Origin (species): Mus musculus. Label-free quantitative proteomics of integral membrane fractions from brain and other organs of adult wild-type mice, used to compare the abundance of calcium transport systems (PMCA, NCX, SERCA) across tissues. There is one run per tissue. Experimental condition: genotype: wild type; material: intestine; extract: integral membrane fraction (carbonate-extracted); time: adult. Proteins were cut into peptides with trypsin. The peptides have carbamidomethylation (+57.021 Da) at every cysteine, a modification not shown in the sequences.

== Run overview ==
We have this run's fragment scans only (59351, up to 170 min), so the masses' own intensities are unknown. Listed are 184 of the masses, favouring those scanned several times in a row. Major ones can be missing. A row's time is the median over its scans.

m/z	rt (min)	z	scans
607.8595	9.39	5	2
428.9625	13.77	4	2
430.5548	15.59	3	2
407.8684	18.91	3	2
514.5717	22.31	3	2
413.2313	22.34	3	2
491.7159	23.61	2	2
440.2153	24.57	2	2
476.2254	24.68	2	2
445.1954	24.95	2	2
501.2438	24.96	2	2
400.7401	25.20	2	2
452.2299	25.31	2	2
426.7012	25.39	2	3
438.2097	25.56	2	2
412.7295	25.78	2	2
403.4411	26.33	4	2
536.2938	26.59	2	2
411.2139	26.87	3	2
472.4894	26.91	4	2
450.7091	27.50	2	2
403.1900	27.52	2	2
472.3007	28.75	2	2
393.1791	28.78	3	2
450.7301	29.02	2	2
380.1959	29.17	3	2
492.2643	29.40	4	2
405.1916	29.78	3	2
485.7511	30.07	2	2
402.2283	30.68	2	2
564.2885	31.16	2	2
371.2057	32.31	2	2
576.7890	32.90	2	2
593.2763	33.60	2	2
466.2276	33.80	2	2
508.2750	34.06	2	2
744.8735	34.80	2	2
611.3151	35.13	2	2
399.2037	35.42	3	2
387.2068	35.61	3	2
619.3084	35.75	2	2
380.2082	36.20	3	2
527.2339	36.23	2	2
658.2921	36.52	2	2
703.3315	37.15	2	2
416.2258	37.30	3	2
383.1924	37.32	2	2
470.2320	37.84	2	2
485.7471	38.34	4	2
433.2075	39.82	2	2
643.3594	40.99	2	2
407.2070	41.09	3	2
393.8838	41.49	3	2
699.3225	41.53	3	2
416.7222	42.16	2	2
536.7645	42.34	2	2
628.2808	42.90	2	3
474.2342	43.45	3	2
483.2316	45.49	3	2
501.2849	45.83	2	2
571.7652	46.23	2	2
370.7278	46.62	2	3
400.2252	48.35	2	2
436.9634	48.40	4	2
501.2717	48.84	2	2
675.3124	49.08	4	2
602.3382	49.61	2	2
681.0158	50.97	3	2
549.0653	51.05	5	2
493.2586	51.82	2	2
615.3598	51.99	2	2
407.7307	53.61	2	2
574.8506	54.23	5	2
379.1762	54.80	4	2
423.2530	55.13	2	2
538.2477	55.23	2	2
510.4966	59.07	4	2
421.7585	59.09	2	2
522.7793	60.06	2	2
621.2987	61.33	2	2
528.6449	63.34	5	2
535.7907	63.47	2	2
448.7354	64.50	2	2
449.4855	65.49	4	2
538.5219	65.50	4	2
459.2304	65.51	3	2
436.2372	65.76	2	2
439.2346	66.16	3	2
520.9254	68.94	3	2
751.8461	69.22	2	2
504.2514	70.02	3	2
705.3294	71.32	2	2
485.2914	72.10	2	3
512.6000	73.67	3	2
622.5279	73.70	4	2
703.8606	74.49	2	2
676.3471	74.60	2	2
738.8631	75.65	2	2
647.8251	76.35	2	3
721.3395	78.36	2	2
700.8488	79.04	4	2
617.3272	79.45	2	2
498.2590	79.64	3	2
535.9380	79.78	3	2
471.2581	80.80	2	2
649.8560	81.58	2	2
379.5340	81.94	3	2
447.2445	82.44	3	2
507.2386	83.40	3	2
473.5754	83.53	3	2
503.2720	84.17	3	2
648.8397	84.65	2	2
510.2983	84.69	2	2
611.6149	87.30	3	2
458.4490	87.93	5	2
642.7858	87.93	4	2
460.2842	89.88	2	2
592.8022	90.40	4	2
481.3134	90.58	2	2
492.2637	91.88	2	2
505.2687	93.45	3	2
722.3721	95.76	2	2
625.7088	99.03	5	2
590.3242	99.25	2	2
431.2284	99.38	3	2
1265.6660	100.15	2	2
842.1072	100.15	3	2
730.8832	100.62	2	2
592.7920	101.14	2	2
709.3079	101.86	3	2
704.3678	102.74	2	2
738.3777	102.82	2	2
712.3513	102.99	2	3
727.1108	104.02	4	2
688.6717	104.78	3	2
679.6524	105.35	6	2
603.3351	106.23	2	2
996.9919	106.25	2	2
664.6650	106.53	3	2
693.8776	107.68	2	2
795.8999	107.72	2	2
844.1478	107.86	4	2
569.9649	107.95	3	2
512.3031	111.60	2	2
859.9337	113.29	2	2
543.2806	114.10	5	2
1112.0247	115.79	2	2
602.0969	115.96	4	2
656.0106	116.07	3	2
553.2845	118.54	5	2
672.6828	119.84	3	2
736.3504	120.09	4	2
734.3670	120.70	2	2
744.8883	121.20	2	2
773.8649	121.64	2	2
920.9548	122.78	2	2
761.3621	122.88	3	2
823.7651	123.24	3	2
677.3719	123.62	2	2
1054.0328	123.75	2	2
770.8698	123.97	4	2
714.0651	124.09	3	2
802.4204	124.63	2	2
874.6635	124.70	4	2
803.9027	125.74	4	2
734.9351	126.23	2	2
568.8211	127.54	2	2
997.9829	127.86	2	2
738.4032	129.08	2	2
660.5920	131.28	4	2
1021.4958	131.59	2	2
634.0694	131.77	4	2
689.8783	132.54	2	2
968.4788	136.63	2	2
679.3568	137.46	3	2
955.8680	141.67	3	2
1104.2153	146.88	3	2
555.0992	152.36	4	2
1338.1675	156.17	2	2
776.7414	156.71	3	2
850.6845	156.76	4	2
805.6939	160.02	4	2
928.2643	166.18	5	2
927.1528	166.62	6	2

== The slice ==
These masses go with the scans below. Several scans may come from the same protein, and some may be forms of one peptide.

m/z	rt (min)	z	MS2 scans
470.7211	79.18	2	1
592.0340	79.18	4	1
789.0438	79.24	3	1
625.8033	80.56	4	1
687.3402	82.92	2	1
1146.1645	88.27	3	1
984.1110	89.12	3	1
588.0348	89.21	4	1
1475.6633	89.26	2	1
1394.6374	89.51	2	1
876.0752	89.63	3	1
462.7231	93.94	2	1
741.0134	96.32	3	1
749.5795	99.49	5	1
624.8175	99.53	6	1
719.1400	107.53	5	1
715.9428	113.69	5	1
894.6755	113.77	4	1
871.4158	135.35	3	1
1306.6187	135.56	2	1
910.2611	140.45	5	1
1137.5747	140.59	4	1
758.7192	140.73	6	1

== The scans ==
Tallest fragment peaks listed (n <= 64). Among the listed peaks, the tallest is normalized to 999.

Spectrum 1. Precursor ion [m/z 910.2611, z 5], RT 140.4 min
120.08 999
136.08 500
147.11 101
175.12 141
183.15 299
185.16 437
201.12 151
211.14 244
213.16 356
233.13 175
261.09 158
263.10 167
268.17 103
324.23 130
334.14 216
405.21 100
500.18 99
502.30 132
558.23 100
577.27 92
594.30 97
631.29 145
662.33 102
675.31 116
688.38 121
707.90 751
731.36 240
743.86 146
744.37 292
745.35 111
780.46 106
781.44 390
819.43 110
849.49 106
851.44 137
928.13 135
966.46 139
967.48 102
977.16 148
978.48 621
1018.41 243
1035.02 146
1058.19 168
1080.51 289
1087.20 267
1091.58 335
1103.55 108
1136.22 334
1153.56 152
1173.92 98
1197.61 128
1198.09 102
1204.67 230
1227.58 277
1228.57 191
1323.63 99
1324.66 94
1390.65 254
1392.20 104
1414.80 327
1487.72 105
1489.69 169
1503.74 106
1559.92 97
Putative IDs:
  VLFDSSIGPLLFSDQFLQFSTHLPSANVYGLGEHVHQQYR (0.60)
Labelled peaks:
ion	m/z
immonium F	120.08
immonium Y	136.08
a2	185.16
b2	213.16
y5	731.36
y9	1153.56
y12^2+	743.86
y1	175.12
internal PLL	324.23
b8	819.43
internal IGP	268.17
y11^2+	662.33
y7	967.48
y11	1323.63
y4	594.30
y9^2+	577.27
Apparently also in the isolation window: FDAVSGDYYPIIYFNDYWNLQK (3+, m/z 911.10): y1 147.11, b2 263.10, b3 334.14, y5 688.38, y6 851.44, y7 966.46, b9 1018.41, y8 1080.51, y9 1227.58, y10 1390.65

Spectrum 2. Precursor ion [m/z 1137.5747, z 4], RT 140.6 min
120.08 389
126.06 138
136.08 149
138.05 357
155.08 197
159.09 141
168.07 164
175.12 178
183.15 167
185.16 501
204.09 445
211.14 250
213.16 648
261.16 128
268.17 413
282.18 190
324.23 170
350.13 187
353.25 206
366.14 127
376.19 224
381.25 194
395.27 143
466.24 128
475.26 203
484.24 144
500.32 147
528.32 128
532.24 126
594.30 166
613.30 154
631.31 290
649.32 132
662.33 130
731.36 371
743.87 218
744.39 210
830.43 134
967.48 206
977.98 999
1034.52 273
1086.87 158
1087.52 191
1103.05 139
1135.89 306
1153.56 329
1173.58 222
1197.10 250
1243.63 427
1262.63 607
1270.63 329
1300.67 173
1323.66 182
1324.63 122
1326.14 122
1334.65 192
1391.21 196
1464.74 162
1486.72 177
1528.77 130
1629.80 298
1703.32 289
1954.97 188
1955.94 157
Putative IDs:
  VLFDSSIGPLLFSDQFLQFSTHLPSANVYGLGEHVHQQYR (0.99)
Labelled peaks:
ion	m/z
y17^2+	977.98
b2	213.16
y33^3+	1262.63
a2	185.16
y32^3+	1243.63
internal IGP	268.17
immonium F	120.08
y5	731.36
y9	1153.56
y22^2+	1270.63
y29^3+	1135.89
y28^2+	1629.80
b6-H2O	631.31
y29^2+	1703.32
y18^2+	1034.52
internal PL	211.14
y21^2+	1197.10
internal LFD	376.19
y30^3+	1173.58
y12^2+	743.87
b7-H2O	744.39
y7	967.48
b4	475.26
internal GP	155.08
y24^2+	1391.21
internal IGPL	381.25
y23^2+	1334.65
y17	1954.97
internal FDS	350.13
y11	1323.66
y1	175.12
y12	1486.72
internal PLL	324.23
internal PL-CO	183.15
y4	594.30
y25^2+	1464.74
y28^3+	1086.87
immonium Y	136.08
y7^2+	484.24
y19^2+	1103.05
y6	830.43
b6	649.32
y26^2+	1528.77
y11^2+	662.33
internal LF	261.16
y3	466.24
y23-NH3^2+	1326.14

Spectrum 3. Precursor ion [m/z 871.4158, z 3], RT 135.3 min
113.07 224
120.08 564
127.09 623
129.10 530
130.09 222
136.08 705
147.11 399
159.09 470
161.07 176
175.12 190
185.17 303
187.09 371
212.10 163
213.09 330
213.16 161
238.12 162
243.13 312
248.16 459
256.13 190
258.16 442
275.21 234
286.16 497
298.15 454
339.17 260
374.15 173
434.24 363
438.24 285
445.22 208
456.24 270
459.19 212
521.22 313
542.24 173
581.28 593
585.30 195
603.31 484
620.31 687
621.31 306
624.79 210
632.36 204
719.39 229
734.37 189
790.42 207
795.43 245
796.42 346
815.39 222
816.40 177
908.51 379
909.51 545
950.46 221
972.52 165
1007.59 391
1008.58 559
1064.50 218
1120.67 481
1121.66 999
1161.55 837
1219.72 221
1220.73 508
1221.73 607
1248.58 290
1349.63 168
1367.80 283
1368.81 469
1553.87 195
Putative IDs:
  VWPGTTVFPDYTSPNCAVWWTK (0.99)
Labelled peaks:
ion	m/z
y9	1161.55
immonium Y	136.08
y4	620.31
y9^2+	581.28
immonium F	120.08
y1-H2O	129.10
b2	286.16
internal PGTTVF	603.31
immonium W	159.09
y2	248.16
a2	258.16
y1	147.11
y3	434.24
y10	1248.58
internal PGTTV	456.24
y5	719.39
y1-NH3	130.09
y7	950.46
y8	1064.50
y10^2+	624.79
y6	790.42
internal PGT	256.13
internal PNCAV	542.24
y11	1349.63
internal PGT-H2O	238.12

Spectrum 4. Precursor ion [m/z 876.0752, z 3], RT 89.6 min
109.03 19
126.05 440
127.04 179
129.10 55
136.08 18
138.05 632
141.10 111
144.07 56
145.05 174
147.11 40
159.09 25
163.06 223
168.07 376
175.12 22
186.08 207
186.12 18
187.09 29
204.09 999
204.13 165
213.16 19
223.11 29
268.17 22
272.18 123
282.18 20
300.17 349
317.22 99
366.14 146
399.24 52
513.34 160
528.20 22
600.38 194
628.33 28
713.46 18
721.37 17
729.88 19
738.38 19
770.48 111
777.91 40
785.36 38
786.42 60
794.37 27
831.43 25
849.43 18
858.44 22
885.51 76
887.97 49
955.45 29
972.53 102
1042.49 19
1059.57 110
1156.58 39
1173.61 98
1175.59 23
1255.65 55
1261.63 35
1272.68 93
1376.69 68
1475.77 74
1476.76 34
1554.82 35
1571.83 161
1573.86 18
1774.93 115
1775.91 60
Putative IDs:
  IWVN[Glycan:HexNAc2Hex4]SSDGISPVIGK (0.90)
Labelled peaks:
ion	m/z
HexNAc	204.09
HexNAc fragment	138.05
HexNAc-2H2O	168.07
b2	300.17
HexNAc-H2O	186.08
y6	600.38
y2	204.13
Y0	1571.83
y5	513.34
HexHexNAc	366.14
a2	272.18
Y1	1774.93
y8	770.48
y11	1059.57
y10	972.53
y3	317.22
y12	1173.61
y13	1272.68
y9	885.51
Y0^2+	786.42
HexNAc fragment	144.07
y1-H2O	129.10
b12	1255.65
b3	399.24
Y1^2+	887.97
y1	147.11
b11	1156.58
b7-NH3	785.36
b9-NH3	955.45
y13-NH3^2+	628.33
immonium W	159.09
Hex2HexNAc	528.20
internal VI	213.16
b10-NH3	1042.49
y14^2+	729.88
y7	713.46
y2-H2O	186.12
y14-NH3^2+	721.37

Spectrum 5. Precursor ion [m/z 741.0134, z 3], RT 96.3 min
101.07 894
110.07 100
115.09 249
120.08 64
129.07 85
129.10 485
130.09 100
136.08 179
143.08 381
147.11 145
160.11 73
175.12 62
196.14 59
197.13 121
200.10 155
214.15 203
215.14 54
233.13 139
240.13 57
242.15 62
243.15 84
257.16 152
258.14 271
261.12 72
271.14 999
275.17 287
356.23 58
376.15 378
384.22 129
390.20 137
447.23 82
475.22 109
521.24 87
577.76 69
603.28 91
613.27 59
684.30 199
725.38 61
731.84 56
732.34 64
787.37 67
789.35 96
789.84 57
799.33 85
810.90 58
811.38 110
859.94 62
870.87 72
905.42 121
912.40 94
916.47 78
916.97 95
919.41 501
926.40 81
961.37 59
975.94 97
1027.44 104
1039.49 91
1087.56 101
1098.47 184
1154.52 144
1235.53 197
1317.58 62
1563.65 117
Putative IDs:
  AAQLPYDVQHADIDYMDQK (0.99)
Labelled peaks:
ion	m/z
b3	271.14
immonium Q	101.07
y15^2+	919.41
y1-H2O	129.10
b2	143.08
internal PYD	376.15
y2	275.17
y2-NH3	258.14
a2	115.09
internal QL-CO	214.15
y5	684.30
y10	1235.53
y9	1098.47
immonium Y	136.08
internal AQ	200.10
y2-H2O	257.16
y1	147.11
y3	390.20
b4	384.22
internal PYDV	475.22
y8	1027.44
y1-NH3	130.09
immonium H	110.07
y16^2+	975.94
y13^2+	789.35
y7	912.40
internal PYDVQ	603.28
y4	521.24
y6	799.33
a3	243.15
y4^2+	261.12
y14^2+	870.87
y12^2+ M+1	732.34
internal QL	242.15
a4	356.23
y12^2+	731.84

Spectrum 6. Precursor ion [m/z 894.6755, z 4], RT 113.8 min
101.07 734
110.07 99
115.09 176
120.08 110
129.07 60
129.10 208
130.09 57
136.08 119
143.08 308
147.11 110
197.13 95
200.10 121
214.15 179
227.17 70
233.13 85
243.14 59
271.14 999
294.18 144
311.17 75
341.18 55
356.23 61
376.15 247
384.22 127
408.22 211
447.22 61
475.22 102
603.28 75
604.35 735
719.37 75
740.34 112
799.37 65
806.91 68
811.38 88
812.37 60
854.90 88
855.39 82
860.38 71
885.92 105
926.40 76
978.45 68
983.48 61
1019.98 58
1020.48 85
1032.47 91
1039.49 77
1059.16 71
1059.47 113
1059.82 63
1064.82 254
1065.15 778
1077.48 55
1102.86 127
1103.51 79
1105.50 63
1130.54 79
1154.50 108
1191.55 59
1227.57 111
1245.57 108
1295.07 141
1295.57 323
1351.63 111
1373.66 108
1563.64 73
Compared with scan 5, this peptide measures about 1354.65 Da heavier. Shared peaks include scan 5's b2, b3, b4 and y1.
Putative IDs:
  AAQLPYDVQHADIDYMDQKKDFTYDPVNFK (0.99)
Labelled peaks:
ion	m/z
b3	271.14
y26^3+ M+1	1065.15
y5	604.35
immonium Q	101.07
b2	143.08
y26^3+	1064.82
internal PYD	376.15
y3	408.22
y1-H2O	129.10
a2	115.09
y2	294.18
b4	384.22
internal AQ	200.10
immonium Y	136.08
internal PYDVQH	740.34
y10-H2O	1227.57
immonium F	120.08
y1	147.11
y11	1373.66
y10	1245.57
internal PYDV	475.22
immonium H	110.07
internal PV	197.13
y25^3+	1032.47
y16^2+ M+1	1020.48
y9	1130.54
internal PYDVQ	603.28
internal PVN	311.17
y6	719.37
y13-NH3^2+	806.91
a4	356.23
y8	983.48
y19^2+	1191.55
a3	243.14
y16^2+	1019.98
y1-NH3	130.09
y17^2+	1077.48

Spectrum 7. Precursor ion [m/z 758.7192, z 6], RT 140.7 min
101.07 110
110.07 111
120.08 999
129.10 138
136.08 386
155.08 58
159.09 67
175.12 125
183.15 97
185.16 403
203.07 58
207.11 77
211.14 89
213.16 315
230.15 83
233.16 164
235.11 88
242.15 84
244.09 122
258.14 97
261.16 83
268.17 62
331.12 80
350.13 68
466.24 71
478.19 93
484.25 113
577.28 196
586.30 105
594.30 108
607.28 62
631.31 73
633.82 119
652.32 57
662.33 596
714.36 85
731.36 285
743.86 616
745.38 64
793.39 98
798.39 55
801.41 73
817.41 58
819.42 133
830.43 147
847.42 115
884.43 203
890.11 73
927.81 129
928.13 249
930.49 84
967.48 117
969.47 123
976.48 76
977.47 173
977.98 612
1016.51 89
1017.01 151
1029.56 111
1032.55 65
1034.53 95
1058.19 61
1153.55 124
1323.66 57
The same neutral mass as scan 2, at another charge and at about the same time. Recurring here: scan 2's y7, y7^2+, y9, y11, y11^2+, y12^2+, y17^2+ and y18^2+.
Putative IDs:
  VLFDSSIGPLLFSDQFLQFSTHLPSANVYGLGEHVHQQYR (0.99)
Labelled peaks:
ion	m/z
immonium F	120.08
y12^2+	743.86
y17^2+	977.98
y11^2+	662.33
a2	185.16
immonium Y	136.08
b2	213.16
y5	731.36
y9^2+	577.28
internal LF-CO	233.16
y6	830.43
b8	819.42
y24^3+	927.81
y1	175.12
y9	1153.55
y17-NH3^2+	969.47
internal DQ	244.09
y10^2+	633.82
y7	967.48
y22^3+	847.42
y7^2+	484.25
b10	1029.56
immonium H	110.07
immonium Q	101.07
y4	594.30
y13^2+	793.39
internal PL-CO	183.15
internal SIG	258.14
y18^2+	1034.53
internal FSDQ	478.19
internal PL	211.14
internal FS	235.11
internal LQ	242.15
internal LF	261.16
internal SDQ	331.12
internal FS-CO	207.11
b8-H2O	801.41
y23^3+	890.11
b6-H2O	631.31
y3	466.24
internal FDS	350.13
internal IGP	268.17
internal DS	203.07
internal GP	155.08
y11	1323.66
y17^3+	652.32
y21^3+	798.39

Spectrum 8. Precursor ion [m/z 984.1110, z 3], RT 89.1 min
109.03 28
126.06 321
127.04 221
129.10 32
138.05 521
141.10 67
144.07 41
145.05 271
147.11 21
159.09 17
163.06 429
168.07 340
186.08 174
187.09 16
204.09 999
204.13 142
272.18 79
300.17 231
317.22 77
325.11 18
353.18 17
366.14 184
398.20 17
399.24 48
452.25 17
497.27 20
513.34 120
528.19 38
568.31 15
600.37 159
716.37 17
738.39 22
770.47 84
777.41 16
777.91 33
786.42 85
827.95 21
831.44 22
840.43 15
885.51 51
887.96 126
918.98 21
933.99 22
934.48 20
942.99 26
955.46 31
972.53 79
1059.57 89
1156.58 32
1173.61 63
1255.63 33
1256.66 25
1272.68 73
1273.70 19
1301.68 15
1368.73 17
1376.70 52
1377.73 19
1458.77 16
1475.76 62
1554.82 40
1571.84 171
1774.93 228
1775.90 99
Putative IDs:
  IWVN[Glycan:HexNAc2Hex6]SSDGISPVIGK (0.90)
Labelled peaks:
ion	m/z
HexNAc	204.09
HexNAc fragment	138.05
HexNAc-2H2O	168.07
b2	300.17
Y1	1774.93
HexHexNAc	366.14
HexNAc-H2O	186.08
Y0	1571.84
y6	600.37
y2	204.13
Y1^2+	887.96
y5	513.34
y11	1059.57
Y0^2+	786.42
y8	770.47
a2	272.18
y10	972.53
y3	317.22
y13	1272.68
y12	1173.61
y9	885.51
b3	399.24
HexNAc fragment	144.07
Hex2HexNAc	528.19
b12	1255.63
b11	1156.58
y1-H2O	129.10
b9-NH3	955.46
y1	147.11
immonium W	159.09
b13	1368.73
y14	1458.77

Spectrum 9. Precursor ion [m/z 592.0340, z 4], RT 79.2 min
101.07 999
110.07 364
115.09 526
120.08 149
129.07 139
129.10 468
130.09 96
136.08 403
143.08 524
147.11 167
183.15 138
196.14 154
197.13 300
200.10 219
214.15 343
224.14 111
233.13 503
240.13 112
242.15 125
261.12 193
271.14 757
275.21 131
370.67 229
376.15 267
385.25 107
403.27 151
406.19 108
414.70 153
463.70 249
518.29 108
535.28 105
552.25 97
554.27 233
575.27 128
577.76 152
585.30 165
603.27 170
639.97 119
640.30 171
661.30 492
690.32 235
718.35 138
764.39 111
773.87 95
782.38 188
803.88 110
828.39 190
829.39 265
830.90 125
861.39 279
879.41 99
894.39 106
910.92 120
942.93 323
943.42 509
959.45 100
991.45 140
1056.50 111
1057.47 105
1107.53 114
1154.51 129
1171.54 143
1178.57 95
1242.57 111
Against scan 5, the neutral mass is about 144.09 Da heavier. Recurring here: that scan's b2, b3 and y1. Shifted by that mass, divided by the ion's charge: that scan's y5 to 828.39 (y6 here), y6 to 943.42 (y7 here), y7 to 1056.50 (y8 here), y9 to 1242.57 (y10 here), y12^2+ to 803.88 (y13^2+ here).
Putative IDs:
  AAQLPYDVQHADIDYM[Oxidation]DQKK (0.99)
Labelled peaks:
ion	m/z
immonium Q	101.07
b3	271.14
a2	115.09
b2	143.08
y7	943.42
internal PY-CO	233.13
y16^3+	661.30
y1-H2O	129.10
immonium Y	136.08
immonium H	110.07
internal QL-CO	214.15
y15^2+	942.93
y14^2+	861.39
internal PYD	376.15
y14-CH4SO^2+	829.39
y7-NH3^2+	463.70
y11^2+	690.32
internal AQ	200.10
internal PY	261.12
y6	828.39
internal PYDVQ	603.27
y1	147.11
y6^2+	414.70
y9-NH3^2+	577.76
y3	403.27
y16^2+	991.45
y2	275.21
y9-NH3	1154.51
internal QL	242.15
y15-CH4SO^2+	910.92
y9-CH4SO	1107.53
y6-CH4SO	764.39
y8	1056.50
y10	1242.57
y13^2+	803.88
y6-NH3^2+	406.19
y4	518.29
y16-CH4SO^2+	959.45
y1-NH3	130.09
y10-CH4SO	1178.57

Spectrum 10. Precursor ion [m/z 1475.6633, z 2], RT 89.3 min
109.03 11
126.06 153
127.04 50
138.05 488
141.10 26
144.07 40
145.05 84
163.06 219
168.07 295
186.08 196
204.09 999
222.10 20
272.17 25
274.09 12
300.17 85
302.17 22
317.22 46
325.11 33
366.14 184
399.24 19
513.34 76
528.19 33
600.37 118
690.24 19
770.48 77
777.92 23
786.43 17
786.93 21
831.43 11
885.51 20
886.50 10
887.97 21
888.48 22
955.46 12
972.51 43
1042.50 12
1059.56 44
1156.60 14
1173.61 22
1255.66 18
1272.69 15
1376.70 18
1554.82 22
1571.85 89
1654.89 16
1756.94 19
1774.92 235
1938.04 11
Putative IDs:
  IWVN[Glycan:HexNAc2Hex6]SSDGISPVIGK (0.90)
Labelled peaks:
ion	m/z
HexNAc	204.09
HexNAc fragment	138.05
HexNAc-2H2O	168.07
Y1	1774.92
HexNAc-H2O	186.08
HexHexNAc	366.14
y6	600.37
Y0	1571.85
b2	300.17
y8	770.48
y5	513.34
y3	317.22
y11	1059.56
HexNAc fragment	144.07
Hex2HexNAc	528.19
a2	272.17
y12	1173.61
Y1^2+	887.97
Y0^2+ M+1	786.93
y9	885.51
b3	399.24
y13-NH3	1255.66
Y0^2+	786.43
y13	1272.69
y12-NH3	1156.60
b10-NH3	1042.50
b9-NH3	955.46

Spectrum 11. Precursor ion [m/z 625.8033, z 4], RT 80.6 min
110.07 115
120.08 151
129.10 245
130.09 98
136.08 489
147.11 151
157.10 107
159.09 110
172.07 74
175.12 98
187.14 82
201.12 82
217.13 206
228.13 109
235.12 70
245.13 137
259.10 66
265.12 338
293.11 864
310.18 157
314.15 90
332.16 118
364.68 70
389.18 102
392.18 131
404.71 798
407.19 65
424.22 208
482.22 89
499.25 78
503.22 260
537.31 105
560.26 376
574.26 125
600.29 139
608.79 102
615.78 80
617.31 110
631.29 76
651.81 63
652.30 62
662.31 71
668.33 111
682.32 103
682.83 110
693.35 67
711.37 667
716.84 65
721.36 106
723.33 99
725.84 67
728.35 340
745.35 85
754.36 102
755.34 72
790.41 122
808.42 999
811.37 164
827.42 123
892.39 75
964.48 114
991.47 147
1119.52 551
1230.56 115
Putative IDs:
  YEVPHEHVQPFSGNAPSSLNYK (0.99)
Labelled peaks:
ion	m/z
y7	808.42
b2	293.11
y7^2+	404.71
y6	711.37
b9	1119.52
immonium Y	136.08
b9^2+	560.26
internal PHEHVQ	728.35
a2	265.12
internal PFSGN	503.22
y1-H2O	129.10
y3	424.22
internal PF-CO	217.13
b14^2+	811.37
y2	310.18
y1	147.11
immonium F	120.08
b8	991.47
internal PHEHV	600.29
internal PF	245.13
b3	392.18
internal PFSGNA	574.26
y7-H2O	790.41
internal PFS	332.16
immonium H	110.07
y13-NH3^2+	682.83
internal VQ	228.13
y4	537.31
b11^2+	682.32
internal PFSG	389.18
b10^2+	608.79
b13^2+	754.36
y1-NH3	130.09
internal PFS-H2O	314.15
b13-H2O^2+	745.35
internal SL	201.12
internal PSSLN	499.25
b7	892.39
internal GN	172.07
internal PSSLNY	662.31
internal PH	235.12
b12^2+	725.84
internal SGN	259.10
b12-H2O^2+	716.84
y3-NH3	407.19

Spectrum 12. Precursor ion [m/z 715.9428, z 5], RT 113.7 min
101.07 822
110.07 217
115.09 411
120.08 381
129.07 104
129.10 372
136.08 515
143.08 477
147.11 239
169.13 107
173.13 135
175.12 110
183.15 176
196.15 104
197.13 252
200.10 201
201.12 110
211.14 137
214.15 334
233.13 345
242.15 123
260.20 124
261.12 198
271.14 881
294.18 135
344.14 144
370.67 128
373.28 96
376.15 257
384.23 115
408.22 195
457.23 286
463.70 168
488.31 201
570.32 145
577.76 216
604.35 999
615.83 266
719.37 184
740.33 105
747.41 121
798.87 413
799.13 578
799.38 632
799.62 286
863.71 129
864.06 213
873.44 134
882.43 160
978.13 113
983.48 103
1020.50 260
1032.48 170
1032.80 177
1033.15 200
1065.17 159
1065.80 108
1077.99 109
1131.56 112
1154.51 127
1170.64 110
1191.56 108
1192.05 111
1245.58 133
Same neutral mass as scan 6, in a different charge state and at about the same time. Shared peaks include scan 6's y2, y3, y5, y6, y8, y10, y19^2+ and y25^3+.
Putative IDs:
  AAQLPYDVQHADIDYMDQKKDFTYDPVNFK (0.99)
Labelled peaks:
ion	m/z
y5	604.35
b3	271.14
immonium Q	101.07
immonium Y	136.08
b2	143.08
a2	115.09
immonium F	120.08
y1-H2O	129.10
internal PYD	376.15
y1	147.11
immonium H	110.07
y21^3+	864.06
y3	408.22
y6	719.37
y25^3+	1032.48
y7	882.43
internal DID	344.14
y2	294.18
y10	1245.58
b4	384.23
y24^3+	978.13
y19^2+	1191.56
y8	983.48

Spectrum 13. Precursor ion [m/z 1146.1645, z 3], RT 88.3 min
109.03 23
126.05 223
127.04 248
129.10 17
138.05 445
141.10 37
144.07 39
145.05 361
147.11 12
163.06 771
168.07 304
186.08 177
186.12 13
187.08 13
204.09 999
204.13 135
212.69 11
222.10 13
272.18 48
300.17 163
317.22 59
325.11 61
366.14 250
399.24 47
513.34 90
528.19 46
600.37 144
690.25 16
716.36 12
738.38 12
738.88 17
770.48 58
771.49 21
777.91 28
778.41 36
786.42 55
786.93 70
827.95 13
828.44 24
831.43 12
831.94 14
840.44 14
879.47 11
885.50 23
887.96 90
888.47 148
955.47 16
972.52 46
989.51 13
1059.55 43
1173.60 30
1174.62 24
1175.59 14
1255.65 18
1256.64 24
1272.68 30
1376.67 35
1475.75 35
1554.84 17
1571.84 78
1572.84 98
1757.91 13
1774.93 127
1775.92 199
Putative IDs:
  IWVN[Glycan:HexNAc2Hex9]SSDGISPVIGK (0.90)
Labelled peaks:
ion	m/z
HexNAc	204.09
HexNAc fragment	138.05
HexNAc-2H2O	168.07
HexHexNAc	366.14
Y1 M+1	1775.92
HexNAc-H2O	186.08
b2	300.17
Y1^2+ M+1	888.47
y6	600.37
y2	204.13
Y1	1774.93
Y0 M+1	1572.84
y5	513.34
Y1^2+	887.96
Y0	1571.84
Y0^2+ M+1	786.93
y3	317.22
y8	770.48
Y0^2+	786.42
a2	272.18
b3	399.24
Hex2HexNAc	528.19
HexNAc fragment	144.07
y12	1173.60
y13	1272.68
y9	885.50
y1-H2O	129.10
y2-H2O	186.12
Y2^2+	989.51
y1	147.11

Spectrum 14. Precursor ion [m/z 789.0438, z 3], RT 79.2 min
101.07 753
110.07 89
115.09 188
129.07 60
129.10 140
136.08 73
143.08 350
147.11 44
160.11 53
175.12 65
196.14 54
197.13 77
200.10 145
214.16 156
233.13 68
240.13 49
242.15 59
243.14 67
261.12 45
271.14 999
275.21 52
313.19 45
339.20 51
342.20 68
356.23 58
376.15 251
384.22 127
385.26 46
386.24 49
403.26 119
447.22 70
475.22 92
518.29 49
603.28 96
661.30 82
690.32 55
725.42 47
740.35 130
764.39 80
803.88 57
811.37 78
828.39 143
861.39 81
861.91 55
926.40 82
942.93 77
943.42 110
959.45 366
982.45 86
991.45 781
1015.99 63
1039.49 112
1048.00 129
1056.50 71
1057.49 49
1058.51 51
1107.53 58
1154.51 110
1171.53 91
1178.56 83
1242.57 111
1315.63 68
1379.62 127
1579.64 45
Same neutral mass as scan 9, in a different charge state and at about the same time. The peaks in common include scan 9's y7, y8, y10, y11^2+, y13^2+, y14^2+, y15^2+ and y16^2+.
Putative IDs:
  AAQLPYDVQHADIDYM[Oxidation]DQKK (0.99)
Labelled peaks:
ion	m/z
b3	271.14
y16^2+	991.45
immonium Q	101.07
y16-CH4SO^2+	959.45
b2	143.08
internal PYD	376.15
a2	115.09
internal QL-CO	214.16
internal AQ	200.10
y6	828.39
y1-H2O	129.10
y17^2+	1048.00
b4	384.22
y11	1379.62
y3	403.26
y8-NH3	1039.49
y10	1242.57
y9-NH3	1154.51
y7	943.42
internal PYDVQ	603.28
internal PYDV	475.22
y9	1171.53
immonium H	110.07
y16-H2O^2+	982.45
y10-CH4SO	1178.56
y14^2+	861.39
y6-CH4SO	764.39
y6-NH3	811.37
y15^2+	942.93
immonium Y	136.08
y8	1056.50
internal PY-CO	233.13
y11-CH4SO	1315.63
a3	243.14
y17-CH4SO^2+	1015.99
internal QL	242.15
a4	356.23
y9-CH4SO	1107.53
y13^2+	803.88
y11^2+	690.32
y2	275.21
internal QLP	339.20
y3-NH3	386.24
y4	518.29
internal PY	261.12
internal AQL	313.19
y1	147.11

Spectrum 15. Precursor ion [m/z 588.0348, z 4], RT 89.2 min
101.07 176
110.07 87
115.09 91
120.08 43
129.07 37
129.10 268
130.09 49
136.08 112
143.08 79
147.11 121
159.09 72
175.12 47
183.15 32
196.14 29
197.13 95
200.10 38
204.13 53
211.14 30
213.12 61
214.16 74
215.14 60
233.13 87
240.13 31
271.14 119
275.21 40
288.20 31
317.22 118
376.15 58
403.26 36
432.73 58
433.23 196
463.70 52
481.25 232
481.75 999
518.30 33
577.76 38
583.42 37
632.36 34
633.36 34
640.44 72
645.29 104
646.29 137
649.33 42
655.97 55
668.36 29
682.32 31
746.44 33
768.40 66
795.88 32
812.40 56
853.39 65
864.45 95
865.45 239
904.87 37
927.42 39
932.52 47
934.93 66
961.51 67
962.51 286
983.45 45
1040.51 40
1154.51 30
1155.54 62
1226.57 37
Compared with scan 9, the neutral mass is about 16.00 Da lighter. Shared peaks include scan 9's b2, b3, y1, y2, y3 and y4. Moved by the same mass, divided by the ion's charge: that scan's y6 to 812.40, y7 to 927.42, y8 to 1040.51, y10 to 1226.57, y11^2+ to 682.32.
Putative IDs:
  AAQLPYDVQHADIDYMDQKK (0.99)
Labelled peaks:
ion	m/z
y1-H2O	129.10
immonium Q	101.07
y1	147.11
b3	271.14
immonium Y	136.08
a2	115.09
immonium H	110.07
b2	143.08
y15^2+	934.93
y14^2+	853.39
y9	1155.54
y6	812.40
y16^3+	655.97
y1-NH3	130.09
y16^2+	983.45
y5	649.33
y2	275.21
y8	1040.51
y7	927.42
y10	1226.57
y3	403.26
y4	518.30
y13^2+	795.88
y11^2+	682.32

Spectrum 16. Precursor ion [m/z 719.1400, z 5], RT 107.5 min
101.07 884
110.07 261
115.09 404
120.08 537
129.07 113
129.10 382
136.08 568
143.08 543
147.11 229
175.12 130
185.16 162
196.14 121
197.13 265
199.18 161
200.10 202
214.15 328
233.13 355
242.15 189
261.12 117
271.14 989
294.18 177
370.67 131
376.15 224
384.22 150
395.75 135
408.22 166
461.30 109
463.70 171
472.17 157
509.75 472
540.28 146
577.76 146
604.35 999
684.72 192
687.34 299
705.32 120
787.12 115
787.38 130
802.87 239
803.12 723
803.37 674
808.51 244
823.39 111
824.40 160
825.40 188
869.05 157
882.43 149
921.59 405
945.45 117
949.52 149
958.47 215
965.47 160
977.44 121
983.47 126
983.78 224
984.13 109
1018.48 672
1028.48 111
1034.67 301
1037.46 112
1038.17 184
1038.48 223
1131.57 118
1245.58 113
Against scan 12, the neutral mass is about 15.99 Da heavier. Shared peaks include that scan's b3, b4, y1, y2, y3, y5, y7 and y10.
Putative IDs:
  AAQLPYDVQHADIDYM[Oxidation]DQKKDFTYDPVNFK (0.90)
Labelled peaks:
ion	m/z
y5	604.35
b3	271.14
immonium Q	101.07
immonium Y	136.08
b2	143.08
immonium F	120.08
a2	115.09
y1-H2O	129.10
y11^2+	687.34
immonium H	110.07
y1	147.11
internal PYD	376.15
y2	294.18
y3	408.22
y8-H2O	965.47
b4	384.22
y7	882.43
y10	1245.58

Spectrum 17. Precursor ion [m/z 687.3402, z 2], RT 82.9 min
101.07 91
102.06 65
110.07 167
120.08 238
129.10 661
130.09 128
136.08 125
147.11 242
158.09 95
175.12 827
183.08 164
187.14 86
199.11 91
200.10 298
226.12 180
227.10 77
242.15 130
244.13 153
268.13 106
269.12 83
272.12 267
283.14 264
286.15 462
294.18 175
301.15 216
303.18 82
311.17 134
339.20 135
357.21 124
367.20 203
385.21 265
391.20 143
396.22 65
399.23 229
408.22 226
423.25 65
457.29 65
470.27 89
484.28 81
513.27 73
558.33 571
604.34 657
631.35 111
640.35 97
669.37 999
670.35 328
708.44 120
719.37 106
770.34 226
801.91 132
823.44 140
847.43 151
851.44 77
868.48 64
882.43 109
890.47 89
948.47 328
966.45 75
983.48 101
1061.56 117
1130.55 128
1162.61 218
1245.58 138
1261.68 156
Compared with scan 6, the neutral mass is about 2202.01 Da lighter. Shared peaks include scan 6's y1, y2, y3, y5, y6, y8, y9 and y10.
Putative IDs:
  KDFTYDPVNFK (0.99)
Labelled peaks:
ion	m/z
y1-H2O	129.10
y5	604.34
y1	147.11
immonium F	120.08
y3	408.22
b6	770.34
b2-H2O	226.12
y2	294.18
b2	244.13
b3	391.20
y10	1245.58
internal PVN	311.17
y1-NH3	130.09
y9	1130.55
immonium Y	136.08
y7	882.43
y6	719.37
y8	983.48
b2-NH3	227.10
b8	966.45

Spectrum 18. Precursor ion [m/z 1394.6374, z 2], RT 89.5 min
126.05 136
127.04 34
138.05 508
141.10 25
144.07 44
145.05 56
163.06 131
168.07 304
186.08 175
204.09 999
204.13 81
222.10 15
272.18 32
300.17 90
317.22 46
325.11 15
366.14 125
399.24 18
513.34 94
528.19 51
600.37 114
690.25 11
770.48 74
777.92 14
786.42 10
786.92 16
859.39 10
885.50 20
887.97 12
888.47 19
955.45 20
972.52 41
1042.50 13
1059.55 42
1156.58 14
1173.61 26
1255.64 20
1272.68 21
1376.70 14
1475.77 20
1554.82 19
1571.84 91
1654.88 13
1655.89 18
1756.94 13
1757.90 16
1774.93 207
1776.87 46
Putative IDs:
  IWVN[Glycan:HexNAc2Hex5]SSDGISPVIGK (0.90)
Labelled peaks:
ion	m/z
HexNAc	204.09
HexNAc fragment	138.05
HexNAc-2H2O	168.07
Y1	1774.93
HexNAc-H2O	186.08
HexHexNAc	366.14
y6	600.37
y5	513.34
Y0	1571.84
b2	300.17
y2	204.13
y8	770.48
Hex2HexNAc	528.19
y3	317.22
HexNAc fragment	144.07
y11	1059.55
y10	972.52
a2	272.18
y12	1173.61
y13	1272.68
y9	885.50
b9-NH3	955.45
b12	1255.64
Y1^2+ M+1	888.47
b3	399.24
Y0^2+ M+1	786.92
Y1^2+	887.97
b8	859.39
Y0^2+	786.42

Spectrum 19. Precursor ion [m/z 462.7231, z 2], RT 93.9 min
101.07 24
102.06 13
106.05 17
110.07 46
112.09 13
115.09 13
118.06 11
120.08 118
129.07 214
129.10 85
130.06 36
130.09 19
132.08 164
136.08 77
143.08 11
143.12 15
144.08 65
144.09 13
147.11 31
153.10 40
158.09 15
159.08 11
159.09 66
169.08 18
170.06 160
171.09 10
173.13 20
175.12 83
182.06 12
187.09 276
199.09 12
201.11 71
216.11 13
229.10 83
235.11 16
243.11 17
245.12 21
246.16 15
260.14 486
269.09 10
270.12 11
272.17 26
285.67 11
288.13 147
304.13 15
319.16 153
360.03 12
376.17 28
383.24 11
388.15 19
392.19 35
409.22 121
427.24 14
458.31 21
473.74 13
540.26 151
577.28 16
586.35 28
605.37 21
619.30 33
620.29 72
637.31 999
Putative IDs:
  TWPMFSR (0.98)
Labelled peaks:
ion	m/z
y5	637.31
a2	260.14
y5^2+	319.16
y4	540.26
b2	288.13
y3	409.22
immonium F	120.08
y1	175.12
internal PM	229.10
y5-NH3	620.29
internal PM-CO	201.11
immonium W	159.09
y3-NH3	392.19
y5-H2O	619.30
internal PMF	376.17
y2-NH3	245.12
internal FS	235.11
y1-NH3	158.09
immonium R-NH3	112.09
b2-H2O	270.12

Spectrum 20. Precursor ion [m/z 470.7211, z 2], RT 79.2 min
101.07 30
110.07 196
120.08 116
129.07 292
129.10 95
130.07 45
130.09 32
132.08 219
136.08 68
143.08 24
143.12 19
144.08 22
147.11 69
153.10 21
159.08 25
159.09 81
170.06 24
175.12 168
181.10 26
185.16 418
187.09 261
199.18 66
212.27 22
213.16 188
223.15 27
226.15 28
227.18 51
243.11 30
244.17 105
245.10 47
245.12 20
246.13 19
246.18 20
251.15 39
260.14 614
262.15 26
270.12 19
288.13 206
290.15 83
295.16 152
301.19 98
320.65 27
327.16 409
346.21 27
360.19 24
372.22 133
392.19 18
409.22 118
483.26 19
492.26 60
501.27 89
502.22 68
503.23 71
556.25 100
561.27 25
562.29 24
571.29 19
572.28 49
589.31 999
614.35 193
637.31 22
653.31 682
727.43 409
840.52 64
Compared with scan 19, the neutral mass is about 16.00 Da heavier. Recurring here: that scan's b2, y1 and y3. Moved by the same mass, divided by the ion's charge: scan 19's y4 to 556.25, y5 to 653.31, y5^2+ to 327.16.
Putative IDs:
  TWPM[Oxidation]FSR (0.99)
Labelled peaks:
ion	m/z
y5-CH4SO	589.31
y5	653.31
a2	260.14
y5^2+	327.16
b2	288.13
y1	175.12
y5-CH4SO^2+	295.16
y3	409.22
immonium F	120.08
y4	556.25
immonium W	159.09
y4-CH4SO	492.26
y2	262.15
y2-NH3	245.12
b2-H2O	270.12
y3-NH3	392.19

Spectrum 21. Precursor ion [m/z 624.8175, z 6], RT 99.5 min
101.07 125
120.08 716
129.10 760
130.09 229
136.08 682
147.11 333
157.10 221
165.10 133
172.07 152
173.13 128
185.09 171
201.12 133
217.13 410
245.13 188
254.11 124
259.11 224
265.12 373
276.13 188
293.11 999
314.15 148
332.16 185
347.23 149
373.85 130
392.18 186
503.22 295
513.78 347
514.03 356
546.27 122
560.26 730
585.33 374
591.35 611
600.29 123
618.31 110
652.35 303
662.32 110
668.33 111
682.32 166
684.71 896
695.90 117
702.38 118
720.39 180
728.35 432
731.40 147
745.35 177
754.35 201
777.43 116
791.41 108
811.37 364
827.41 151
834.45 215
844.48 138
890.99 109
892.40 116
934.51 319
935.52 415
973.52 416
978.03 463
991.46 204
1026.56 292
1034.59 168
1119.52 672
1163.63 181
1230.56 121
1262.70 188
Compared with scan 11, the neutral mass is about 1243.68 Da heavier. The peaks in common include scan 11's b7, b8, b9, b9^2+, b11^2+, b13^2+, b14^2+ and y1. Moved by the same mass, divided by the ion's charge: that scan's y7^2+ to 1026.56 (y18^2+ here).
Putative IDs:
  YEVPHEHVQPFSGNAPSSLNYKVEVSKEPFSIK (0.99)
Labelled peaks:
ion	m/z
b2	293.11
y18^3+	684.71
y1-H2O	129.10
b9^2+	560.26
immonium F	120.08
immonium Y	136.08
b9	1119.52
y5	591.35
y17^2+	978.03
internal PHEHVQ	728.35
y8	935.52
internal PF-CO	217.13
a2	265.12
b14^2+	811.37
y1	147.11
y16^2+	934.51
y17^3+	652.35
internal PFSGN	503.22
y18^2+	1026.56
y1-NH3	130.09
internal SGN	259.11
internal PS-CO	157.10
y14^2+	834.45
b8	991.46
b13^2+	754.35
y11	1262.70
internal PF	245.13
b3	392.18
internal PFS	332.16
y10	1163.63
y6	720.39
b13-H2O^2+	745.35
internal PS	185.09
y9	1034.59
b11^2+	682.32
internal GN	172.07
y3	347.23
internal PFS-H2O	314.15
internal SL	201.12
b9^3+	373.85
internal SL-CO	173.13
immonium Q	101.07
internal PHEHV	600.29
y6-H2O	702.38
y12^2+	695.90
y13^2+	777.43
b7	892.40
internal PSSLNY	662.32
y15^2+	890.99

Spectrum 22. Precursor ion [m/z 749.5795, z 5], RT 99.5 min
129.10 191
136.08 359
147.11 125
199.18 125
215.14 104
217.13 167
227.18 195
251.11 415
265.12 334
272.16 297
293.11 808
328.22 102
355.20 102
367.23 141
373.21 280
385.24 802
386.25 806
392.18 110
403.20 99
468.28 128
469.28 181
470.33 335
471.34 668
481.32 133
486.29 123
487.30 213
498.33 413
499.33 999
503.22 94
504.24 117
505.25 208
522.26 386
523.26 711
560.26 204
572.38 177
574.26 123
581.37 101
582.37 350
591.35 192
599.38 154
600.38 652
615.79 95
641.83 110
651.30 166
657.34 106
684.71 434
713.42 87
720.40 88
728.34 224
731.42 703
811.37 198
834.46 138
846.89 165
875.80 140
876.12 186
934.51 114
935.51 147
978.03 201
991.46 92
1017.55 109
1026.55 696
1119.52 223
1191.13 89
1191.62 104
The same neutral mass as scan 21, at another charge and at about the same time. Recurring here: scan 21's y5, y6, y8, y14^2+, y16^2+, y17^2+, y18^2+ and y18^3+.
Putative IDs:
  YEVPHEHVQPFSGNAPSSLNYKVEVSKEPFSIK (0.90)
Labelled peaks:
ion	m/z
b2	293.11
y18^2+	1026.55
y18^3+	684.71
immonium Y	136.08
a2	265.12
internal PHEHVQ	728.34
b9	1119.52
b9^2+	560.26
y17^2+	978.03
b14^2+	811.37
y5	591.35
y1-H2O	129.10
b15^2+	846.89
y8	935.51
y24^3+	875.80
y14^2+	834.46
y1	147.11
internal PFSGNA	574.26
y16^2+	934.51
b3	392.18
internal KEP	355.20
internal PFSGN	503.22
b8	991.46
y6	720.40

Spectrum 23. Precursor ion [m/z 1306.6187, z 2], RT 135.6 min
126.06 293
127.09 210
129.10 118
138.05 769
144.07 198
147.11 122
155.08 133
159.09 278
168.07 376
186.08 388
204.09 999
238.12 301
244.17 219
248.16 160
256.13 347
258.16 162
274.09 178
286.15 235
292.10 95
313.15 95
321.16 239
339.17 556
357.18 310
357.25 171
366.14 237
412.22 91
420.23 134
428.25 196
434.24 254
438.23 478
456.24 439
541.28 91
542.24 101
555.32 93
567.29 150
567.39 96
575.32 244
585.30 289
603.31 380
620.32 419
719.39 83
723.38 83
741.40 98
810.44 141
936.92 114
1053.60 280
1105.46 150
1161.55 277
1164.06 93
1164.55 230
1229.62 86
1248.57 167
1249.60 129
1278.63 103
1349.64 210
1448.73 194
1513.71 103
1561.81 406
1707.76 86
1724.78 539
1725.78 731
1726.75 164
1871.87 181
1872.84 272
The same neutral mass as scan 3, at another charge and at about the same time. Shared peaks include that scan's y1, y2, y3, y4, y5, y9, y10 and y11.
Putative IDs:
  VWPGTTVFPDYTSPNCAVWWTK (0.99)
Labelled peaks:
ion	m/z
y14 M+1	1725.78
y14	1724.78
internal PGTTV	456.24
y4	620.32
internal PGTTVF	603.31
internal PGT	256.13
internal PGTT	357.18
internal PGT-H2O	238.12
immonium W	159.09
y9	1161.55
y3	434.24
b2	286.15
y11	1349.64
y15	1871.87
y10	1248.57
a2	258.16
y2	248.16
y1	147.11
y1-H2O	129.10
internal PNCAV	542.24
b7	741.40
y20^2+	1164.06
b5	541.28
y14-NH3	1707.76
y5	719.39
b7-H2O	723.38

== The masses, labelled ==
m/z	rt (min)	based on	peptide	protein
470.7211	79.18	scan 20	TWPM[Oxidation]FSR	Mgam
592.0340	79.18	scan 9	AAQLPYDVQHADIDYM[Oxidation]DQKK	Mgam
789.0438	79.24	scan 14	AAQLPYDVQHADIDYM[Oxidation]DQKK	Mgam
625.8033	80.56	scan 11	YEVPHEHVQPFSGNAPSSLNYK	Mgam
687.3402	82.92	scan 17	KDFTYDPVNFK	Mgam
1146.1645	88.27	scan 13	IWVN[Glycan:HexNAc2Hex9]SSDGISPVIGK	Mgam
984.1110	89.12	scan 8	IWVN[Glycan:HexNAc2Hex6]SSDGISPVIGK	Mgam
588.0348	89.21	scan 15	AAQLPYDVQHADIDYMDQKK	Mgam
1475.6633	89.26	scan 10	IWVN[Glycan:HexNAc2Hex6]SSDGISPVIGK	Mgam
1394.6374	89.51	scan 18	IWVN[Glycan:HexNAc2Hex5]SSDGISPVIGK	Mgam
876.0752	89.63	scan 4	IWVN[Glycan:HexNAc2Hex4]SSDGISPVIGK	Mgam
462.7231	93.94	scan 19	TWPMFSR	Mgam
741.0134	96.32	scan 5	AAQLPYDVQHADIDYMDQK	Mgam
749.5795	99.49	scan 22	YEVPHEHVQPFSGNAPSSLNYKVEVSKEPFSIK	Mgam
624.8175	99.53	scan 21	YEVPHEHVQPFSGNAPSSLNYKVEVSKEPFSIK	Mgam
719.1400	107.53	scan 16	AAQLPYDVQHADIDYM[Oxidation]DQKKDFTYDPVNFK	Mgam
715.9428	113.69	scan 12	AAQLPYDVQHADIDYMDQKKDFTYDPVNFK	Mgam
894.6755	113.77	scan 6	AAQLPYDVQHADIDYMDQKKDFTYDPVNFK	Mgam
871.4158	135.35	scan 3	VWPGTTVFPDYTSPNCAVWWTK	Mgam
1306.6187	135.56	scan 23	VWPGTTVFPDYTSPNCAVWWTK	Mgam
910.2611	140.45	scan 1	VLFDSSIGPLLFSDQFLQFSTHLPSANVYGLGEHVHQQYR (uncertain)	Mgam, if the peptide is right
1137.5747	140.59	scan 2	VLFDSSIGPLLFSDQFLQFSTHLPSANVYGLGEHVHQQYR	Mgam
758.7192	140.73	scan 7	VLFDSSIGPLLFSDQFLQFSTHLPSANVYGLGEHVHQQYR	Mgam

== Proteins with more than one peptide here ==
- Scans 2, 3, 4, 5, 6, 7, 8, 9, 10, 11, 12, 13, 14, 15, 16, 17, 18, 19, 20, 21, 22 and 23: 10 peptides of Sucrase-isomaltase, intestinal (Mgam, A0A571BF69). These scans cover residues 169-201, 210-249, 256-262, 376-405 and 450-486 of its 3616 residues. Scan 1 may belong here too.